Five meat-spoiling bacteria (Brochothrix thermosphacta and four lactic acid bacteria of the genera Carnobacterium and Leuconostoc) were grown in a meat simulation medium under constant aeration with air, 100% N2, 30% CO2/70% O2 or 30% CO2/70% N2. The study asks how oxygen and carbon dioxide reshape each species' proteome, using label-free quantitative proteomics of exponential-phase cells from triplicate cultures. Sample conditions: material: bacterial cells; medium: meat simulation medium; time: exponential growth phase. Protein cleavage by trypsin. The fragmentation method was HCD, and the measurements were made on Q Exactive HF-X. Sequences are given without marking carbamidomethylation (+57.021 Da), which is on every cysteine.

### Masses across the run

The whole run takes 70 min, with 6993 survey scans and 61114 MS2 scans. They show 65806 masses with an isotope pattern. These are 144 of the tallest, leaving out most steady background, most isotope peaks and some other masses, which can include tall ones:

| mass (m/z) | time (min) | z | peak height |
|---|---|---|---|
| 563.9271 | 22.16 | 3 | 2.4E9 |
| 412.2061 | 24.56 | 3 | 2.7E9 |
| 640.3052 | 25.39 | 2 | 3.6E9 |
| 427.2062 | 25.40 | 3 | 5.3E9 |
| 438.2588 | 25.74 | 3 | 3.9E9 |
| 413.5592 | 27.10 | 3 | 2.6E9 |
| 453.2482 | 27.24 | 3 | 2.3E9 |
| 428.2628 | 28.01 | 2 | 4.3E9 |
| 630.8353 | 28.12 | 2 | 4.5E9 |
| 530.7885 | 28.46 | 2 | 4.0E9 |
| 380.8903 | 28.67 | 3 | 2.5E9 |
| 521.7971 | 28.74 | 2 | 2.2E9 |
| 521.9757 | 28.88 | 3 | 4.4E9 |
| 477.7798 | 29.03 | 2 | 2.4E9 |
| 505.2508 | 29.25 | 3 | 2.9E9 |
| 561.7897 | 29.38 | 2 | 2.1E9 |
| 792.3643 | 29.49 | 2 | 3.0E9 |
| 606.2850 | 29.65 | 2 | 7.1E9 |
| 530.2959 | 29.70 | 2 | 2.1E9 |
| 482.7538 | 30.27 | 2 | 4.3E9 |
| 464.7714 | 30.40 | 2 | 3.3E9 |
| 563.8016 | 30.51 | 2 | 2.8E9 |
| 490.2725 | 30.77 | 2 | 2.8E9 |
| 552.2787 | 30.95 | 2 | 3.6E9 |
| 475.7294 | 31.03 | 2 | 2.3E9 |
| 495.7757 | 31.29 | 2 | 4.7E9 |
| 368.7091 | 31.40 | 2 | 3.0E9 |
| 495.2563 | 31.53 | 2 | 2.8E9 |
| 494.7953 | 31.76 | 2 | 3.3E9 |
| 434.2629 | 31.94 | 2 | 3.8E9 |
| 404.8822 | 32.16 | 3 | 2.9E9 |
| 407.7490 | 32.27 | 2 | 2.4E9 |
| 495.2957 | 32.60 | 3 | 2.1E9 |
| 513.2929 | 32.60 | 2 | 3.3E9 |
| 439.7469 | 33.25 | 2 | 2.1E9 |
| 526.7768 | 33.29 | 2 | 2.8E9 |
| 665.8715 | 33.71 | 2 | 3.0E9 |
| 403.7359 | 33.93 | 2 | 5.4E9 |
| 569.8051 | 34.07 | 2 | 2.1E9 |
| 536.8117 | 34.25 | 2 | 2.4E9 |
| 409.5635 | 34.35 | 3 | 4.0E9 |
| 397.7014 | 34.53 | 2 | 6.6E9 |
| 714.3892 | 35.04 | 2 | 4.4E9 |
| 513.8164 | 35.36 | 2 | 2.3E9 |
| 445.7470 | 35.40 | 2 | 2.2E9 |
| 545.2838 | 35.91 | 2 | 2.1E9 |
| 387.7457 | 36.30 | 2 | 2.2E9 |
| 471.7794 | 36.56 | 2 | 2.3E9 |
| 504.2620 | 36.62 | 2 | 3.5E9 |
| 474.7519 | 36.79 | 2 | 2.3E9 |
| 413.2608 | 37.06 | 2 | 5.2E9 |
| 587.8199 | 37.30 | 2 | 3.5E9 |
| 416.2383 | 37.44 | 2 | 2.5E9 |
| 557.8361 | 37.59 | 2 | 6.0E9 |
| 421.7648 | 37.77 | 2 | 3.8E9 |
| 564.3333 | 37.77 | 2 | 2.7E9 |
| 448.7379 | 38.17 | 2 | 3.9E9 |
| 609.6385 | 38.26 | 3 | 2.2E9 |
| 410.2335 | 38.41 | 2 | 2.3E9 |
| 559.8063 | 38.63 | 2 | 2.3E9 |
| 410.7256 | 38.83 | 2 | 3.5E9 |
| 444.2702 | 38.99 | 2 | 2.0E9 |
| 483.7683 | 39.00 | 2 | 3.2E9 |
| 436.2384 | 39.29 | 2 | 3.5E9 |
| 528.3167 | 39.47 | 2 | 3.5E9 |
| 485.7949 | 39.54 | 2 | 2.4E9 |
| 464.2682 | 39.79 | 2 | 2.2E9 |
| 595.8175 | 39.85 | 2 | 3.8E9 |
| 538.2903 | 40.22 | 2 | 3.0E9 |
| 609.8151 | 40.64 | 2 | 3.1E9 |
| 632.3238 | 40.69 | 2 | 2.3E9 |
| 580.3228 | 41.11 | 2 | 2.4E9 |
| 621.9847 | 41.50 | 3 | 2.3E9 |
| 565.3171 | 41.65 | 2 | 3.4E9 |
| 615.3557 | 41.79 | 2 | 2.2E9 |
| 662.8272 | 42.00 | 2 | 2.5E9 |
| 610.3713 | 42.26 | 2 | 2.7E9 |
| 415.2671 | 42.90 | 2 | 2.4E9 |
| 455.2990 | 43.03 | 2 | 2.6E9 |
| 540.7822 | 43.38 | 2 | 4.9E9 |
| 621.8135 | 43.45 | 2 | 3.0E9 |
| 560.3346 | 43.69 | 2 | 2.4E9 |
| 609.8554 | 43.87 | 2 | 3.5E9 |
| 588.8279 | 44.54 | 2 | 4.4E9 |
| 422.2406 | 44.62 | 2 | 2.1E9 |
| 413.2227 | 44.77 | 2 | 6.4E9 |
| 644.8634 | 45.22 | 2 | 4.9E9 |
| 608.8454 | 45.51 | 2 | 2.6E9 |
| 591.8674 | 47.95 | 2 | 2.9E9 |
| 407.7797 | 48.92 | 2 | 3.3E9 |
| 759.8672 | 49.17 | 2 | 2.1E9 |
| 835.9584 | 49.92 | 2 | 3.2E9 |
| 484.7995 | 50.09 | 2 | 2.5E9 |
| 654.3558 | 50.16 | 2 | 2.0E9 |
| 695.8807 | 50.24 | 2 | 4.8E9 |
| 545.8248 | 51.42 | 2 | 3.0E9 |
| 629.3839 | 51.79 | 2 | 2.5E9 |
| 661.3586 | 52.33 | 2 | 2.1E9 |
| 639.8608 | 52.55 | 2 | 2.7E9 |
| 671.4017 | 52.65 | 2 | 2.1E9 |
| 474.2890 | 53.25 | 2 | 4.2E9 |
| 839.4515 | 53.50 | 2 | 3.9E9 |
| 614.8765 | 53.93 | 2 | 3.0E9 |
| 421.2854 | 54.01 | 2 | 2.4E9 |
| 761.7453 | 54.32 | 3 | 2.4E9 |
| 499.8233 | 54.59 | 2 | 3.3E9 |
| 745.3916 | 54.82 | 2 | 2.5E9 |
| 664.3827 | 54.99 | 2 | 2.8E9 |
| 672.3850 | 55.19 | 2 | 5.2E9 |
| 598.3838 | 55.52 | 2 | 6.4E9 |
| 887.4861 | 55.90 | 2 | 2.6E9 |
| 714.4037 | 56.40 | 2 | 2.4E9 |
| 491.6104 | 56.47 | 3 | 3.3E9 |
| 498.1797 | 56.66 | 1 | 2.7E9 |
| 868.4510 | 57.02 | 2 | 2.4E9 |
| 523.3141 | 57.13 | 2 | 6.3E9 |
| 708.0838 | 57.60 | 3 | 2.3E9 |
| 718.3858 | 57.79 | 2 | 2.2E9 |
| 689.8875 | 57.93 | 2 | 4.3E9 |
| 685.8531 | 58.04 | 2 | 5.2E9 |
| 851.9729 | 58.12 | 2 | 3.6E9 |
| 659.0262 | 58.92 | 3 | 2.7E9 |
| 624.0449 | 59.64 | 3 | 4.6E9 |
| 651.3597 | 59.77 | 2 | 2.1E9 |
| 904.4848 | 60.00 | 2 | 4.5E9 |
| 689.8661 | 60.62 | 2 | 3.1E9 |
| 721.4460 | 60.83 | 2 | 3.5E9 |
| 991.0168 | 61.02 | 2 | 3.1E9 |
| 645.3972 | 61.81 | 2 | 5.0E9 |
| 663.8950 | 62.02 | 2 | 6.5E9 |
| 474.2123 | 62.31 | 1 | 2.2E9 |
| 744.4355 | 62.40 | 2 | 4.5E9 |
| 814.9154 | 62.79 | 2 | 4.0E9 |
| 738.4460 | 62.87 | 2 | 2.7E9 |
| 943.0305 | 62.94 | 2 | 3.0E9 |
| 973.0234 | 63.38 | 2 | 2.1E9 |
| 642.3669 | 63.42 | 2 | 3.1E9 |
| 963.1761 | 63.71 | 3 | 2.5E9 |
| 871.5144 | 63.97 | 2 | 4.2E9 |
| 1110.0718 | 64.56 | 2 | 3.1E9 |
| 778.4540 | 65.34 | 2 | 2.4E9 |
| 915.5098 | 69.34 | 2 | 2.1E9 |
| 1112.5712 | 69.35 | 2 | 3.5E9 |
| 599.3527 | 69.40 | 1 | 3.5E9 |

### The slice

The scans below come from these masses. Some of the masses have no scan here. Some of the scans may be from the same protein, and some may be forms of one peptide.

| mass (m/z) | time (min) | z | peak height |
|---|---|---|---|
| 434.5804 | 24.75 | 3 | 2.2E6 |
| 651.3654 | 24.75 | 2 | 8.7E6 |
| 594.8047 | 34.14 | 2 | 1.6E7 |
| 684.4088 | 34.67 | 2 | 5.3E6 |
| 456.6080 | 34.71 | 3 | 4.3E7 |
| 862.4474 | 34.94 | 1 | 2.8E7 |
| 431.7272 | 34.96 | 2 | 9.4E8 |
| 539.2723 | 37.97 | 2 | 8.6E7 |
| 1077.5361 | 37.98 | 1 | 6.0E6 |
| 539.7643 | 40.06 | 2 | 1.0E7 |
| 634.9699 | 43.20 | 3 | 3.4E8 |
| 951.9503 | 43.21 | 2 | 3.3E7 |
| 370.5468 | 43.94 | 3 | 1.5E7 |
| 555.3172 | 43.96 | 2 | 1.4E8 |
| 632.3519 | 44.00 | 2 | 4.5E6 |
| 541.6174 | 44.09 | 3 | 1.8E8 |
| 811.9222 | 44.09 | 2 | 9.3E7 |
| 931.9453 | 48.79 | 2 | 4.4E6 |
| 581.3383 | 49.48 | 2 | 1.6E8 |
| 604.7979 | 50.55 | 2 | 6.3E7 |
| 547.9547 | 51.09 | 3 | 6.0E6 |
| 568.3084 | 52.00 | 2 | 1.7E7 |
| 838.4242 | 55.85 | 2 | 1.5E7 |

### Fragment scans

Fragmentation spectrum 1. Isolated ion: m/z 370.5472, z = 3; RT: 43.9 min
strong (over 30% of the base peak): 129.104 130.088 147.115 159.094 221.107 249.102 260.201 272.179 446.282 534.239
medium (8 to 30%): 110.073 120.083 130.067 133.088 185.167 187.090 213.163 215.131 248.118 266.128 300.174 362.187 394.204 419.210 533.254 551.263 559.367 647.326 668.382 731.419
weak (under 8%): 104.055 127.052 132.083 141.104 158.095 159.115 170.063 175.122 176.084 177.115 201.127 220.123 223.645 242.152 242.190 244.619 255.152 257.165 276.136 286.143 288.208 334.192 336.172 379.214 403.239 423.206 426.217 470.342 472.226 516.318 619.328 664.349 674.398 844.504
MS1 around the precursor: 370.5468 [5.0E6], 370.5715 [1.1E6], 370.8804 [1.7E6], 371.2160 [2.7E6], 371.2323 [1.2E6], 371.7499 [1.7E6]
Interpretation: QHIGDLWIK
P(correct): 99%
Interpreted peaks:
110.07 → immonium H
129.10 → y1-H2O
130.09 → y1-NH3
147.12 → y1
159.09 → immonium W
215.13 → y3-NH3²⁺
223.65 → y3²⁺
242.19 → y2-H2O
248.12 → b2-H2O
249.10 → b2-NH3
260.20 → y2
266.13 → b2
272.18 → internal LW-CO
276.14 → b5²⁺
286.14 → internal IGD
300.17 → internal LW
362.19 → b3-NH3
379.21 → b3
419.21 → b4-NH3
423.21 → internal HIGD
446.28 → y3
472.23 → internal GDLW
533.25 → b5-H2O
534.24 → b5-NH3
551.26 → b5
559.37 → y4
647.33 → b6-NH3
664.35 → b6
674.40 → y5
731.42 → y6
844.50 → y7

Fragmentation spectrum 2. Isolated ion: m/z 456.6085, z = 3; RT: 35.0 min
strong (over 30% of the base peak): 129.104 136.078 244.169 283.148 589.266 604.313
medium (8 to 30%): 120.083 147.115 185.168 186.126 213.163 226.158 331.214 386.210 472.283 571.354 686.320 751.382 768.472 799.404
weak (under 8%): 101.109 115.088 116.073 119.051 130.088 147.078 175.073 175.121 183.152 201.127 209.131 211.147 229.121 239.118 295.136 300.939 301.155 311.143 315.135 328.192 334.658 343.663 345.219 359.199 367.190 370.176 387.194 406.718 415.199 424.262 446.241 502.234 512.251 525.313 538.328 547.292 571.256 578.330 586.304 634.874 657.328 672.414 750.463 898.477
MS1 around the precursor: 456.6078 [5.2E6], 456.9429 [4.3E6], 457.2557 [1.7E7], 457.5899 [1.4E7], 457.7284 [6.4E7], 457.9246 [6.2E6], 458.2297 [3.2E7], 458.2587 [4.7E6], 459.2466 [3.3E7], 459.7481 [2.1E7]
Interpretation: VLSDGKPVNLTPK
P(correct): 99%
Interpreted peaks:
101.11 → immonium K
129.10 → y1-H2O
130.09 → y1-NH3
147.12 → y1
185.17 → a2
213.16 → b2
226.16 → y2-H2O
244.17 → y2
301.16 → internal DGK
328.19 → y3-NH3
345.22 → y3
424.26 → internal PVNL
525.31 → internal PVNLT
578.33 → y11²⁺
634.87 → y12²⁺
750.46 → y7-H2O
768.47 → y7

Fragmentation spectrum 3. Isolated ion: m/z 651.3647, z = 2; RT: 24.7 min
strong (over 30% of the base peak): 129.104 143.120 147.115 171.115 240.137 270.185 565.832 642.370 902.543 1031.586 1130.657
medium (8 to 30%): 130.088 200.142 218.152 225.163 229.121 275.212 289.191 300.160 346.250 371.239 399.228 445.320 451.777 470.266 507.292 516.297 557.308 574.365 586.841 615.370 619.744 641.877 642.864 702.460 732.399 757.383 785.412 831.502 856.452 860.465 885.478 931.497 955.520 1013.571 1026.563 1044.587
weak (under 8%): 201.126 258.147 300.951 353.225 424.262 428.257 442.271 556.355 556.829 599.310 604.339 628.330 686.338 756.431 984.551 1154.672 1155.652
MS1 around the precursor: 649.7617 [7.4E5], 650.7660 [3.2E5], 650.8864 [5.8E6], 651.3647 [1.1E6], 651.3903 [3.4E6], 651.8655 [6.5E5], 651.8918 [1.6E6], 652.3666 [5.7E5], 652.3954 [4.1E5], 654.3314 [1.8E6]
Interpretation: EKLAQQSEVAAK
P(correct): 99%
Interpreted peaks:
129.10 → y1-H2O
130.09 → y1-NH3
147.12 → y1
200.14 → y2-H2O
201.13 → y2-NH3
218.15 → y2
240.14 → b2-H2O
258.15 → b2
289.19 → y3
300.16 → internal EVA
353.23 → b3-H2O
371.24 → b3
424.26 → b4-H2O
442.27 → b4
586.84 → y11²⁺
604.34 → y6
732.40 → y7
860.47 → y8
931.50 → y9
1026.56 → y10-H2O
1044.59 → y10
1154.67 → y11-H2O
1155.65 → y11-NH3

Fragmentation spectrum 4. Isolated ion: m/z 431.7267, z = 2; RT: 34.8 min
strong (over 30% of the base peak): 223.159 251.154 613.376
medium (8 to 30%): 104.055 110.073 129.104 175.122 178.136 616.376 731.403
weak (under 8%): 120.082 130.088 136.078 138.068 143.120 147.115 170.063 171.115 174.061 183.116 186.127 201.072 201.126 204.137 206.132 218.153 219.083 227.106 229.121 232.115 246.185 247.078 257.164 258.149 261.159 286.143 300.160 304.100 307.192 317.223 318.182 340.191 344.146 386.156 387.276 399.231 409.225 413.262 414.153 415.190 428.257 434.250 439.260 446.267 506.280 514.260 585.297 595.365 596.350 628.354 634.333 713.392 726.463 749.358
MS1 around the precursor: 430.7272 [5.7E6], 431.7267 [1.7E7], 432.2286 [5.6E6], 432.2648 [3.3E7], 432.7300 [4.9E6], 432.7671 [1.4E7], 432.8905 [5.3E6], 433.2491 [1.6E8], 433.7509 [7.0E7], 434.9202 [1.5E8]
Interpretation: MDGIEVAK
P(correct): 99%
Interpreted peaks:
104.06 → immonium M
129.10 → y1-H2O
130.09 → y1-NH3
147.12 → y1
201.13 → y2-NH3
218.15 → y2
219.08 → a2
247.08 → b2
286.14 → internal DGI
304.10 → b3
317.22 → y3
399.23 → internal GIEV
415.19 → internal DGIE
428.26 → y4-H2O
446.27 → y4
616.38 → y6
713.39 → y7-H2O
731.40 → y7
Likely also present: LDAEGMVK (2+, m/z 431.73): b2 229.12, y2 246.19, b3 300.16, y4 434.25, y6 634.33, y7 749.36

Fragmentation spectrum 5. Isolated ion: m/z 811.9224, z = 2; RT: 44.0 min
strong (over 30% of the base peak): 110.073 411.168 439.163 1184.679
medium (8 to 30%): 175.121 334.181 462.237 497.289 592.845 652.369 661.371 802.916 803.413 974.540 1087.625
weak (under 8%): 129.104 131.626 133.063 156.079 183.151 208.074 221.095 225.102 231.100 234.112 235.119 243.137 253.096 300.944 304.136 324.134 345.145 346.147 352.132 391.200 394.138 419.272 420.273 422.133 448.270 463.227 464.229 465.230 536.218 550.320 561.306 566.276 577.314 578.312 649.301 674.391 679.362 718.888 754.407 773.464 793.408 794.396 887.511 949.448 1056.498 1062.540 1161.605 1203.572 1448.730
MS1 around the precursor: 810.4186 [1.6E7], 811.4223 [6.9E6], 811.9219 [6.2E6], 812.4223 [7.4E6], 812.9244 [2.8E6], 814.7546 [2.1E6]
Interpretation: DADHPLSNVIVATDR
P(correct): 99%
Interpreted peaks:
110.07 → immonium H
175.12 → y1
225.10 → internal DH-CO
253.10 → internal DH
324.13 → internal ADH
391.20 → y3
411.17 → a4
439.16 → b4
462.24 → y4
536.22 → b5
561.31 → y5
592.85 → y11²⁺
649.30 → b6
652.37 → y12-H2O²⁺
661.37 → y12²⁺
674.39 → y6
718.89 → y13²⁺
754.41 → y14²⁺
773.46 → y7
802.92 → precursor-H2O²⁺
803.41 → precursor-NH3²⁺
887.51 → y8
949.45 → b9
974.54 → y9
1062.54 → b10
1087.63 → y10
1161.61 → b11
1184.68 → y11
1448.73 → b14

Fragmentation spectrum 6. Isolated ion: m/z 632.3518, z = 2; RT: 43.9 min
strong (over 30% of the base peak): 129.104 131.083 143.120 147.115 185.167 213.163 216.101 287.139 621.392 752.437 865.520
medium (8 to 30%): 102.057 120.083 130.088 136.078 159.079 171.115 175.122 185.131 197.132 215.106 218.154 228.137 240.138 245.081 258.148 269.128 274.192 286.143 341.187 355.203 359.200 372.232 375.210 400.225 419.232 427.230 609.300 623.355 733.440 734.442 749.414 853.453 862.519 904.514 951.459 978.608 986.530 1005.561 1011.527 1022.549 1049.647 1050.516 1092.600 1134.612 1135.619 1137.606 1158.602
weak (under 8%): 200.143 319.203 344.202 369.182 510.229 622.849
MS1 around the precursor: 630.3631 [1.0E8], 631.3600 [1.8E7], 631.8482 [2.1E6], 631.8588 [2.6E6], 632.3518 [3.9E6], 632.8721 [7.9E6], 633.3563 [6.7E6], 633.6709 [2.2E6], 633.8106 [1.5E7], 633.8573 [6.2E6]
Interpretation: KETPIMMLTAK with an M+1 precursor
P(correct): 90%
Interpreted peaks:
102.06 → immonium E
129.10 → y1-H2O
130.09 → y1-NH3
147.12 → y1
200.14 → y2-H2O
218.15 → y2
240.14 → b2-H2O
258.15 → b2
319.20 → y3
341.19 → b3-H2O
359.20 → b3
622.85 → precursor-H2O²⁺
623.36 → precursor-H2O²⁺ iso1
904.51 → y8
1005.56 → y9
1134.61 → y10
1135.62 → y10 iso1

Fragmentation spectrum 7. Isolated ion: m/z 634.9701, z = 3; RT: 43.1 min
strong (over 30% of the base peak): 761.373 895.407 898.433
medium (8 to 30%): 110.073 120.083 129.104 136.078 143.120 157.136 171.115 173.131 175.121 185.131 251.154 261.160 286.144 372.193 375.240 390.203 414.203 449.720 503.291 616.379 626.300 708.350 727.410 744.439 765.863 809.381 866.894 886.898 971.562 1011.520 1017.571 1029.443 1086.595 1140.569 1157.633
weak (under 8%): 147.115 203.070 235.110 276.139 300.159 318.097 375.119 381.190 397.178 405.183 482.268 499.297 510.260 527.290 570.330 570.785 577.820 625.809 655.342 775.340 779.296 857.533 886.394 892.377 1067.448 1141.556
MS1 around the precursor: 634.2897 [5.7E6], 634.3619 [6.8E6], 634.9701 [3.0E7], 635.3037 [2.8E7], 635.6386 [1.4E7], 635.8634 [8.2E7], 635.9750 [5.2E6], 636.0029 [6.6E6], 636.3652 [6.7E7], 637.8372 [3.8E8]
Interpretation: IGDSDFQEIHPCESLR
P(correct): 99%
Interpreted peaks:
110.07 → immonium H
120.08 → immonium F
143.12 → a2
171.12 → b2
175.12 → y1
203.07 → internal DS
251.15 → internal IH
276.14 → internal FQ
286.14 → b3
318.10 → internal DSD
375.12 → internal GDSD
375.24 → y3
381.19 → y6²⁺
405.18 → internal FQE
449.72 → y7²⁺
570.79 → y9²⁺
625.81 → y10-H2O²⁺
626.30 → y10-NH3²⁺
708.35 → y11²⁺
761.37 → y6
765.86 → y12²⁺
809.38 → y13²⁺
866.89 → y14²⁺
886.39 → y15-H2O²⁺
886.90 → y15-NH3²⁺
892.38 → b8
895.41 → y15²⁺
898.43 → y7
1011.52 → y8
1140.57 → y9

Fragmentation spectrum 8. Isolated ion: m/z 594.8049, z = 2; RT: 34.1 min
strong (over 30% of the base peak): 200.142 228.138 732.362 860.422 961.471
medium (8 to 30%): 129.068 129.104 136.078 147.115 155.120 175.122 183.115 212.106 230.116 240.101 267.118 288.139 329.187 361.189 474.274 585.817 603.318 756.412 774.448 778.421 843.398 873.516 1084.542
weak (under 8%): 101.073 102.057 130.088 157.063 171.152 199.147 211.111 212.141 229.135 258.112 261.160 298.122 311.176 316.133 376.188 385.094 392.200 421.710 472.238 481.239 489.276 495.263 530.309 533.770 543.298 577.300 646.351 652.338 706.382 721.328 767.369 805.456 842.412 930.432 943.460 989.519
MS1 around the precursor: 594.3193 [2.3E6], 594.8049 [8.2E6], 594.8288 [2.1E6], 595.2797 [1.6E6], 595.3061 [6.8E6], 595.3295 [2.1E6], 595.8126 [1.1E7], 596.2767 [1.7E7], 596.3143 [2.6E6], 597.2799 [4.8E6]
Interpretation: NLTQEELGER
P(correct): 99%
Interpreted peaks:
101.07 → immonium Q
102.06 → immonium E
175.12 → y1
200.14 → a2
211.11 → b2-NH3
212.11 → internal TQ-H2O
228.14 → b2
230.12 → internal TQ
240.10 → internal QE-H2O
258.11 → internal QE
311.18 → b3-H2O
329.19 → b3
361.19 → y3
421.71 → y7-H2O²⁺
472.24 → y8-H2O²⁺
474.27 → y4
481.24 → y8²⁺
603.32 → y5
732.36 → y6
842.41 → y7-H2O
843.40 → y7-NH3
860.42 → y7
943.46 → y8-H2O
961.47 → y8
Likely also present: EWVKEELQK (2+, m/z 594.83): y1 147.12, b2 316.13, b4 543.30, y5 646.35, y6 774.45, y7 873.52

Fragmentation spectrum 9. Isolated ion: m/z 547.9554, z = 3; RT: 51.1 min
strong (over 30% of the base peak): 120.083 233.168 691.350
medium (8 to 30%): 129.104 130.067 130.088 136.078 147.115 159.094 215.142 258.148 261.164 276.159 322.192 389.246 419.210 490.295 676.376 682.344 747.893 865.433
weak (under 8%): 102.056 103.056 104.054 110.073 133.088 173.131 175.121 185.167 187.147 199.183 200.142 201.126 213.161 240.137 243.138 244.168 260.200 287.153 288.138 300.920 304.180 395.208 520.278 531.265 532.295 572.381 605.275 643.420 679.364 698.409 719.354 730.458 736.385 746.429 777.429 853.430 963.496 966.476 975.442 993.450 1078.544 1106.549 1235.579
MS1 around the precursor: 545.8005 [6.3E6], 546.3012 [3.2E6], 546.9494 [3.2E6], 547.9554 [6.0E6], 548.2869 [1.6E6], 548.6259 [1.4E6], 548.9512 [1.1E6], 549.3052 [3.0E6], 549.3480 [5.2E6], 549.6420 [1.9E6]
Interpretation: FIFRN[Deamidated]GETWTIEK
P(correct): 95%
Interpreted peaks:
102.06 → immonium E
120.08 → immonium F
129.10 → y1-H2O
130.07 → y2-NH3²⁺
130.09 → y1-NH3
147.12 → y1
159.09 → immonium W
187.15 → internal TI-CO
215.14 → internal TI
233.17 → a2
243.14 → internal IE
258.15 → y2-H2O
261.16 → b2
276.16 → y2
288.14 → internal TW
304.18 → internal FR
389.25 → y3
419.21 → internal FRN[Deamidated]
490.30 → y4
532.30 → internal IFRN[Deamidated]
676.38 → y5
679.36 → b5
682.34 → y11-H2O²⁺
691.35 → y11²⁺
719.35 → b6-NH3
736.39 → b6
747.89 → y12²⁺
777.43 → y6
865.43 → b7
963.50 → y8
966.48 → b8

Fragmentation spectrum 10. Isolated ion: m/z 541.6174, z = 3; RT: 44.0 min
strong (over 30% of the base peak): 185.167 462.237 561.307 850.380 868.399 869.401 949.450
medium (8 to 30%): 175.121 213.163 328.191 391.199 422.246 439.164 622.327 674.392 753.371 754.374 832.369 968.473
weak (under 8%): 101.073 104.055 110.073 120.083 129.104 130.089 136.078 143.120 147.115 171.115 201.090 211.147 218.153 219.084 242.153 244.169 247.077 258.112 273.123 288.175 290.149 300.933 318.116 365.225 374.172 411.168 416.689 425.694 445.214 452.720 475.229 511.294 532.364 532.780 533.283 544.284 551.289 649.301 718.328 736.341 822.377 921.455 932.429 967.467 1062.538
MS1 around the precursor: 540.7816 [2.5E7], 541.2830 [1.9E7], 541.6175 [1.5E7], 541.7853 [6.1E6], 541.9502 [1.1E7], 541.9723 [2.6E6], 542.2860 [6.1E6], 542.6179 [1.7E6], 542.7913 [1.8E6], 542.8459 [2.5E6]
The same neutral mass as scan 5, at another charge and at about the same time. Shared peaks include scan 5's b6, b9, b10, y1, y3, y4, y5 and y6.
Interpretation: DADHPLSNVIVATDR
P(correct): 99%
Interpreted peaks:
110.07 → immonium H
143.12 → internal VA-CO
171.12 → internal VA
175.12 → y1
211.15 → internal PL
273.12 → y2-NH3
290.15 → y2
374.17 → y3-NH3
391.20 → y3
411.17 → a4
416.69 → b8-H2O²⁺
425.69 → b8²⁺
439.16 → b4
445.21 → y4-NH3
462.24 → y4
475.23 → b9²⁺
511.29 → internal PLSNV
544.28 → y5-NH3
561.31 → y5
649.30 → b6
674.39 → y6
718.33 → b7-H2O
736.34 → b7
832.37 → b8-H2O
850.38 → b8
921.46 → a9
932.43 → b9-NH3
949.45 → b9
1062.54 → b10
Likely also present: IVDMAEGFAK (2+, m/z 540.78): y1 147.12, b2 213.16, y2 218.15, b3 328.19, y3 365.23, y4 422.25, y5 551.29, y6 622.33, y7 753.37, y8 868.40, y9 967.47

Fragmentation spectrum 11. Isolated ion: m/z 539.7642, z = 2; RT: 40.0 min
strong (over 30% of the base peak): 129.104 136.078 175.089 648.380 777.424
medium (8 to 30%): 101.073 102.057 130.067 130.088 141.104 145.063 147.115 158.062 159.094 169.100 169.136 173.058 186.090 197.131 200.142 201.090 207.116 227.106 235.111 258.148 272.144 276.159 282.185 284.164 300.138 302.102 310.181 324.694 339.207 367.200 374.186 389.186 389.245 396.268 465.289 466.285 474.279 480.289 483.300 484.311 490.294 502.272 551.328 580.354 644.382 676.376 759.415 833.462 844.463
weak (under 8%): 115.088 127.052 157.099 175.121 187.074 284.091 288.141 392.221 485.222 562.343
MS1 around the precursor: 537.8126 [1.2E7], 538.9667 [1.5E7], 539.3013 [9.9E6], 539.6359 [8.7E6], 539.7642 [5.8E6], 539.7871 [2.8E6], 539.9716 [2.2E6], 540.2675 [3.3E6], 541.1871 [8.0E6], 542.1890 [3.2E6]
Against scan 9, the neutral mass is about 563.33 Da lighter. Shared peaks include scan 9's y1, y2, y3, y4, y5 and y6. Shifted by that mass: that scan's b6 to 173.06 (b2 here), b7 to 302.10 (b3 here).
Interpretation: N[Deamidated]GETWTIEK
P(correct): 98%
Interpreted peaks:
102.06 → immonium E
129.10 → y1-H2O
130.09 → y1-NH3
145.06 → a2
147.12 → y1
159.09 → immonium W
173.06 → b2
258.15 → y2-H2O
276.16 → y2
284.09 → b3-H2O
302.10 → b3
389.19 → internal TWT
389.25 → y3
490.29 → y4
502.27 → internal TWTI
676.38 → y5
759.42 → y6-H2O
777.42 → y6

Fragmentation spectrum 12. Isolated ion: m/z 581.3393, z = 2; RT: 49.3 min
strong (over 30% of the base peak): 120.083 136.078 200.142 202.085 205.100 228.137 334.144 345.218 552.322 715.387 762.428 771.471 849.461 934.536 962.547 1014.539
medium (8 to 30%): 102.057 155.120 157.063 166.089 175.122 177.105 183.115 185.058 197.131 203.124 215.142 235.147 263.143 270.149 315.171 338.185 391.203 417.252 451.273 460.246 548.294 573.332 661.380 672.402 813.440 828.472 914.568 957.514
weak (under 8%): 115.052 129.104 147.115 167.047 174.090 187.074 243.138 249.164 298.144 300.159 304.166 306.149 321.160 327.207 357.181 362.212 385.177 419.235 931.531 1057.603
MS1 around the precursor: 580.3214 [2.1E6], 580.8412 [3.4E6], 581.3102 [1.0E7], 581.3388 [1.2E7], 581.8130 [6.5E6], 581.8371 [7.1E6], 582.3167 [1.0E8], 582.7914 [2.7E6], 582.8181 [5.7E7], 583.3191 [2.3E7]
Interpretation: NLYVVIDPTK
P(correct): 99%
Interpreted peaks:
129.10 → y1-H2O
136.08 → immonium Y
147.12 → y1
200.14 → a2
228.14 → b2
327.21 → y3-H2O
345.22 → y3
362.21 → internal YVV
391.20 → b3
460.25 → y4
573.33 → y5
672.40 → y6
771.47 → y7
934.54 → y8
Likely also present: FGEIYTIYR (2+, m/z 581.31): y1 175.12, b2 205.10, b3 334.14, y2 338.19, y3 451.27, y4 552.32, y5 715.39, y6 828.47, y7 957.51, y8 1014.54

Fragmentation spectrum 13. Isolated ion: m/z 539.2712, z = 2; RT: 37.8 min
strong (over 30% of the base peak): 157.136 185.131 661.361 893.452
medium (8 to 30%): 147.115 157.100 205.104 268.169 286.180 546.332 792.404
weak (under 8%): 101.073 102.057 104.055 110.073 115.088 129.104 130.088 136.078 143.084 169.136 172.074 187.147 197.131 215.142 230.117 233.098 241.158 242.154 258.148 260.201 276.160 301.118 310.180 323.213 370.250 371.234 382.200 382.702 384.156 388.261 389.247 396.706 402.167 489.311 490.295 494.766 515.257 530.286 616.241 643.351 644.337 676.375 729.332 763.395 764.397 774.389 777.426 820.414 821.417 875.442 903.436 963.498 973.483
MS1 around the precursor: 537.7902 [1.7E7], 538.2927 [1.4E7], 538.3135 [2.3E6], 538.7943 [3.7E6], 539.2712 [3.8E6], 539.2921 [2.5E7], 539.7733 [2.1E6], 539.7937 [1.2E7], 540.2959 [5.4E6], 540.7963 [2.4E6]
Relative to scan 11, the neutral mass is about 0.99 Da lighter. Shared peaks include that scan's y1, y2, y3, y4, y5 and y6. Moved by the same mass: scan 11's b2 to 172.07, b3 to 301.12.
Interpretation: NGETWTIEK
P(correct): 90%
Interpreted peaks:
102.06 → immonium E
129.10 → y1-H2O
130.09 → y1-NH3
147.12 → y1
172.07 → b2
258.15 → y2-H2O
276.16 → y2
301.12 → b3
371.23 → y3-H2O
384.16 → b4-H2O
389.25 → y3
402.17 → b4
490.30 → y4
676.38 → y5
777.43 → y6
963.50 → y8

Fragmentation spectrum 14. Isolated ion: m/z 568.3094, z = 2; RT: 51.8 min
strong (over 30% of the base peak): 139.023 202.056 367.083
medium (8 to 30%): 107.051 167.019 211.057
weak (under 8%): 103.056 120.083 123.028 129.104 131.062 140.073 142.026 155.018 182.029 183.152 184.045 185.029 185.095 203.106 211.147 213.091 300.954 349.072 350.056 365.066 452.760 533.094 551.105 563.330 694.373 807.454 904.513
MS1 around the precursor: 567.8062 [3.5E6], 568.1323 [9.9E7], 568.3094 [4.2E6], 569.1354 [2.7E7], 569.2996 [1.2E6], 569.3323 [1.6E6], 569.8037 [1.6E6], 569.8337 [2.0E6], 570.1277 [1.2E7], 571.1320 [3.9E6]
Interpretation: ETPIMMLTAK with an M+1 precursor
P(correct): 90%
Interpreted peaks:
129.10 → y1-H2O
203.11 → a2
213.09 → b2-H2O
452.76 → y8²⁺
563.33 → y5
694.37 → y6
807.45 → y7
904.51 → y8

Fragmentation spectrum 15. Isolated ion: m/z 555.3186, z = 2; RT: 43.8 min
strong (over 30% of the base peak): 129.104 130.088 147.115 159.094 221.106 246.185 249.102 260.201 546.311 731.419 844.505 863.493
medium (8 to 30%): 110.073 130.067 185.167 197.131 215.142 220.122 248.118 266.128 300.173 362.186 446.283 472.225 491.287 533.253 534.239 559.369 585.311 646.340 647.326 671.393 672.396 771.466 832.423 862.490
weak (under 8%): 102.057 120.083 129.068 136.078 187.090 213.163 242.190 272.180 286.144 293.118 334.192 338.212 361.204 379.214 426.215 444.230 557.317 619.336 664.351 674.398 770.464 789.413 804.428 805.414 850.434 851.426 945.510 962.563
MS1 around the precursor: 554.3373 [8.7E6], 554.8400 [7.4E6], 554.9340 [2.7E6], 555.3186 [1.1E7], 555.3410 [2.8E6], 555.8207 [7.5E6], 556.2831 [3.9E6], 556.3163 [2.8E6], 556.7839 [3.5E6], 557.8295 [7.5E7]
The same neutral mass as scan 1, in a different charge state and at about the same time. The peaks in common include that scan's b6, y1, y2, y3, y4, y5, y6 and y7.
Interpretation: QHIGDLWIK
P(correct): 99%
Interpreted peaks:
110.07 → immonium H
129.10 → y1-H2O
130.09 → y1-NH3
147.12 → y1
159.09 → immonium W
242.19 → y2-H2O
248.12 → b2-H2O
249.10 → b2-NH3
260.20 → y2
266.13 → b2
272.18 → internal LW-CO
286.14 → internal IGD
300.17 → internal LW
361.20 → b3-H2O
362.19 → b3-NH3
379.21 → b3
446.28 → y3
472.23 → internal GDLW
491.29 → y8²⁺
533.25 → b5-H2O
534.24 → b5-NH3
546.31 → precursor-H2O²⁺
559.37 → y4
646.34 → b6-H2O
647.33 → b6-NH3
664.35 → b6
674.40 → y5
731.42 → y6
832.42 → b7-H2O
844.51 → y7
850.43 → b7
945.51 → b8-H2O

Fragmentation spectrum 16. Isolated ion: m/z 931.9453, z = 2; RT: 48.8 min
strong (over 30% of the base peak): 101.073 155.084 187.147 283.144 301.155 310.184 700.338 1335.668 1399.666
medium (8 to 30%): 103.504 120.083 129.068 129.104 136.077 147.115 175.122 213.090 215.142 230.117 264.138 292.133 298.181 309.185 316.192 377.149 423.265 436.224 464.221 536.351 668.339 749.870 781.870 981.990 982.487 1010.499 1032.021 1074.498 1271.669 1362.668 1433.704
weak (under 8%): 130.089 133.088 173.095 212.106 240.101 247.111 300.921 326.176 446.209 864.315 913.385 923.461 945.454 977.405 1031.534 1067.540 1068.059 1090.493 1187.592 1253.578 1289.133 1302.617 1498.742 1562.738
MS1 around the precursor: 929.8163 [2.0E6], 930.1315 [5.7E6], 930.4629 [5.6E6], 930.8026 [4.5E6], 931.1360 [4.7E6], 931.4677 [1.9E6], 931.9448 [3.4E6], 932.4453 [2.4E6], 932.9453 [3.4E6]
Interpretation: ATQYPDIEM[Oxidation]M[Oxidation]DILYK
P(correct): 99%
Interpreted peaks:
101.07 → immonium Q
129.10 → y1-H2O
130.09 → y1-NH3
136.08 → immonium Y
147.12 → y1
155.08 → b2-H2O
173.10 → b2
212.11 → internal TQ-H2O
213.09 → internal PD
230.12 → internal TQ
264.14 → internal QY-CO
283.14 → b3-H2O
292.13 → internal QY
301.16 → b3
310.18 → y2
326.18 → internal PDI
423.27 → y3
436.22 → a4
446.21 → b4-H2O
464.22 → b4
536.35 → y4
668.34 → y11-CH4SO²⁺
700.34 → y11²⁺
749.87 → y12-CH4SO²⁺
781.87 → y12²⁺
945.45 → y7
1010.50 → y8-CH4SO
1074.50 → y8
1187.59 → y9
1302.62 → y10
1335.67 → y11-CH4SO
1399.67 → y11
1498.74 → y12-CH4SO
1562.74 → y12

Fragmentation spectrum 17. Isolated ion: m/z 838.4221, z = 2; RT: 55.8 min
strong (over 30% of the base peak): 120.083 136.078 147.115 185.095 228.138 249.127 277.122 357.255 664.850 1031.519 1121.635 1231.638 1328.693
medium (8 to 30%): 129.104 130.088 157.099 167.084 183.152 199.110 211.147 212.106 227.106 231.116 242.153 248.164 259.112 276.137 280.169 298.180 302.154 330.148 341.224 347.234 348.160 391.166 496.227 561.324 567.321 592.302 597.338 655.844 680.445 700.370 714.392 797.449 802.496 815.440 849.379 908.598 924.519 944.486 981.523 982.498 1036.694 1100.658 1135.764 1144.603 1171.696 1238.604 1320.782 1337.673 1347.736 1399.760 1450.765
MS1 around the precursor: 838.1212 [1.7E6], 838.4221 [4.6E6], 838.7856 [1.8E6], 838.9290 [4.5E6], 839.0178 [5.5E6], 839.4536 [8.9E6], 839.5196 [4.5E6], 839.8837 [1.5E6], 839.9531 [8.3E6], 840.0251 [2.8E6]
Interpretation: EFAPSLSETFGYVTK
P(correct): 90%
Interpreted peaks:
120.08 → immonium F
129.10 → y1-H2O
130.09 → y1-NH3
136.08 → immonium Y
147.12 → y1
157.10 → internal PS-CO
167.08 → internal PS-H2O
185.10 → internal PS
248.16 → y2
249.13 → a2
259.11 → b2-H2O
277.12 → b2
280.17 → internal PSL-H2O
298.18 → internal PSL
330.15 → b3-H2O
347.23 → y3
348.16 → b3
567.32 → y5
655.84 → y12-H2O²⁺
664.85 → y12²⁺
700.37 → y13²⁺
714.39 → y6
815.44 → y7
944.49 → y8
1031.52 → y9
1144.60 → y10
1231.64 → y11
1328.69 → y12
Likely also present: LNAGWVKPELLVPIK (2+, m/z 839.02): b2 228.14, y3 357.26, y8 908.60, y9 1036.69, y10 1135.76, b12 1320.78

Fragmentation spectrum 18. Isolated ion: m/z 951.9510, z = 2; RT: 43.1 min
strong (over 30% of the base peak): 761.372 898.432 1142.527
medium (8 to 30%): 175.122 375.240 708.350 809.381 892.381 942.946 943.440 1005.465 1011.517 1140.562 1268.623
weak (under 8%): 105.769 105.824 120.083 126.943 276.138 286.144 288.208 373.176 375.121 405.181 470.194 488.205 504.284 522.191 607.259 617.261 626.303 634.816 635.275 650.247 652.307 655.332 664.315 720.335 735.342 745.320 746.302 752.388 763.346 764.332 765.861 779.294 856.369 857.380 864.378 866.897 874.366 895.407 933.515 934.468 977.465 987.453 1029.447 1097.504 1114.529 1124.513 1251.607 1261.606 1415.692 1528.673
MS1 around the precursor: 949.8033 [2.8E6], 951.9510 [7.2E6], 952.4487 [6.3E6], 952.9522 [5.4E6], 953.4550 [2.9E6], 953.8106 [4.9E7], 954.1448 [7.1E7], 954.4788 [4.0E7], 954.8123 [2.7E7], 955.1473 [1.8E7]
The same neutral mass as scan 7, at another charge and at about the same time. Recurring here: scan 7's y7, y8, y9, y11²⁺, y12²⁺, y13²⁺, y14²⁺ and y15²⁺.
Interpretation: IGDSDFQEIHPCESLR
P(correct): 99%
Interpreted peaks:
120.08 → immonium F
175.12 → y1
276.14 → internal FQ
286.14 → b3
288.21 → y2
373.18 → b4
375.12 → internal GDSD
375.24 → y3
405.18 → internal FQE
470.19 → b5-H2O
488.21 → b5
504.28 → y4
617.26 → b6-H2O
626.30 → y10-NH3²⁺
634.82 → y10²⁺
635.28 → b6
664.32 → y5
708.35 → y11²⁺
745.32 → b7-H2O
746.30 → b7-NH3
761.37 → y6
765.86 → y12²⁺
809.38 → y13²⁺
866.90 → y14²⁺
874.37 → b8-H2O
892.38 → b8
895.41 → y15²⁺
898.43 → y7
942.95 → precursor-H2O²⁺
943.44 → precursor-NH3²⁺
977.47 → a9
987.45 → b9-H2O
1005.47 → b9
1011.52 → y8
1114.53 → a10
1124.51 → b10-H2O
1140.56 → y9
1142.53 → b10
1251.61 → y10-NH3
1268.62 → y10
1415.69 → y11

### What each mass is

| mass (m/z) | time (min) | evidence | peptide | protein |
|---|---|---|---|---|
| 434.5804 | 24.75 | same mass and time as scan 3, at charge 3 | EKLAQQSEVAAK | DNA-binding response regulator (A0A7Z8G3W3) |
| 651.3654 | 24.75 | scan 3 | EKLAQQSEVAAK | DNA-binding response regulator (A0A7Z8G3W3) |
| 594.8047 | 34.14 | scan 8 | NLTQEELGER | XRE family transcriptional regulator (A0A2R8A3K9) |
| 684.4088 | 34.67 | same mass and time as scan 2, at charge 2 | VLSDGKPVNLTPK | DNA-binding response regulator (A0A7Z8G3W3) |
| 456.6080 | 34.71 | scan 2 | VLSDGKPVNLTPK | DNA-binding response regulator (A0A7Z8G3W3) |
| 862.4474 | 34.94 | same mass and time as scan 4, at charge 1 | MDGIEVAK | DNA-binding response regulator (A0A7Z8G3W3) |
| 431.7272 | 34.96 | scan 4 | MDGIEVAK | DNA-binding response regulator (A0A7Z8G3W3) |
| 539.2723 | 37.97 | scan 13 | NGETWTIEK | Uncharacterized protein (A0A2R8A0H0) |
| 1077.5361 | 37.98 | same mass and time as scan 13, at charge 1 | NGETWTIEK | Uncharacterized protein (A0A2R8A0H0) |
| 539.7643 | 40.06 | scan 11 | N[Deamidated]GETWTIEK | Uncharacterized protein (A0A2R8A0H0) |
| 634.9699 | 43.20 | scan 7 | IGDSDFQEIHPCESLR | Uncharacterized protein (A0A2R8A0H0) |
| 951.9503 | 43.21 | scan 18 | IGDSDFQEIHPCESLR | Uncharacterized protein (A0A2R8A0H0) |
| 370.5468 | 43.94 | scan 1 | QHIGDLWIK | Uncharacterized protein (A0A2R8A0H0) |
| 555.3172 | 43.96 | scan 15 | QHIGDLWIK | Uncharacterized protein (A0A2R8A0H0) |
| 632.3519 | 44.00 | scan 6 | KETPIMMLTAK with an M+1 precursor | DNA-binding response regulator (A0A7Z8G3W3) |
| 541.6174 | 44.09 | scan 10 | DADHPLSNVIVATDR | Uncharacterized protein (A0A2R8A0H0) |
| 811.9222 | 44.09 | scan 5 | DADHPLSNVIVATDR | Uncharacterized protein (A0A2R8A0H0) |
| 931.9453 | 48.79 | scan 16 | ATQYPDIEM[Oxidation]M[Oxidation]DILYK | Uncharacterized protein (A0A2R8A0H0) |
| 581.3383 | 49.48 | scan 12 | NLYVVIDPTK | Uncharacterized protein (A0A2R8A0H0) |
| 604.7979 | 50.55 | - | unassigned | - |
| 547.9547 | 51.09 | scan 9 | FIFRN[Deamidated]GETWTIEK | Uncharacterized protein (A0A2R8A0H0) |
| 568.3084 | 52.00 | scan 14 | ETPIMMLTAK with an M+1 precursor | DNA-binding response regulator (A0A7Z8G3W3) |
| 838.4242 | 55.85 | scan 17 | EFAPSLSETFGYVTK | XRE family transcriptional regulator (A0A2R8A3K9) |

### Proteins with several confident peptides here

- Scans 1, 5, 7, 9, 10, 11, 12, 13, 15, 16 and 18: 7 peptides of Uncharacterized protein (CKN69_10410, A0A2R8A0H0). These scans cover residues 10-31, 40-55, 83-112 and 138-147 of its 157 residues.
- Scans 2, 3, 4, 6 and 14: 5 peptides of DNA-binding response regulator (CKN69_10505, A0A7Z8G3W3). These scans cover residues 62-69, 75-85, 151-163 and 209-220 of its 240 residues.
- Scans 8 and 17: 2 peptides of XRE family transcriptional regulator (CKN69_06905, A0A2R8A3K9). These scans cover residues 15-24 and 117-131 of its 180 residues.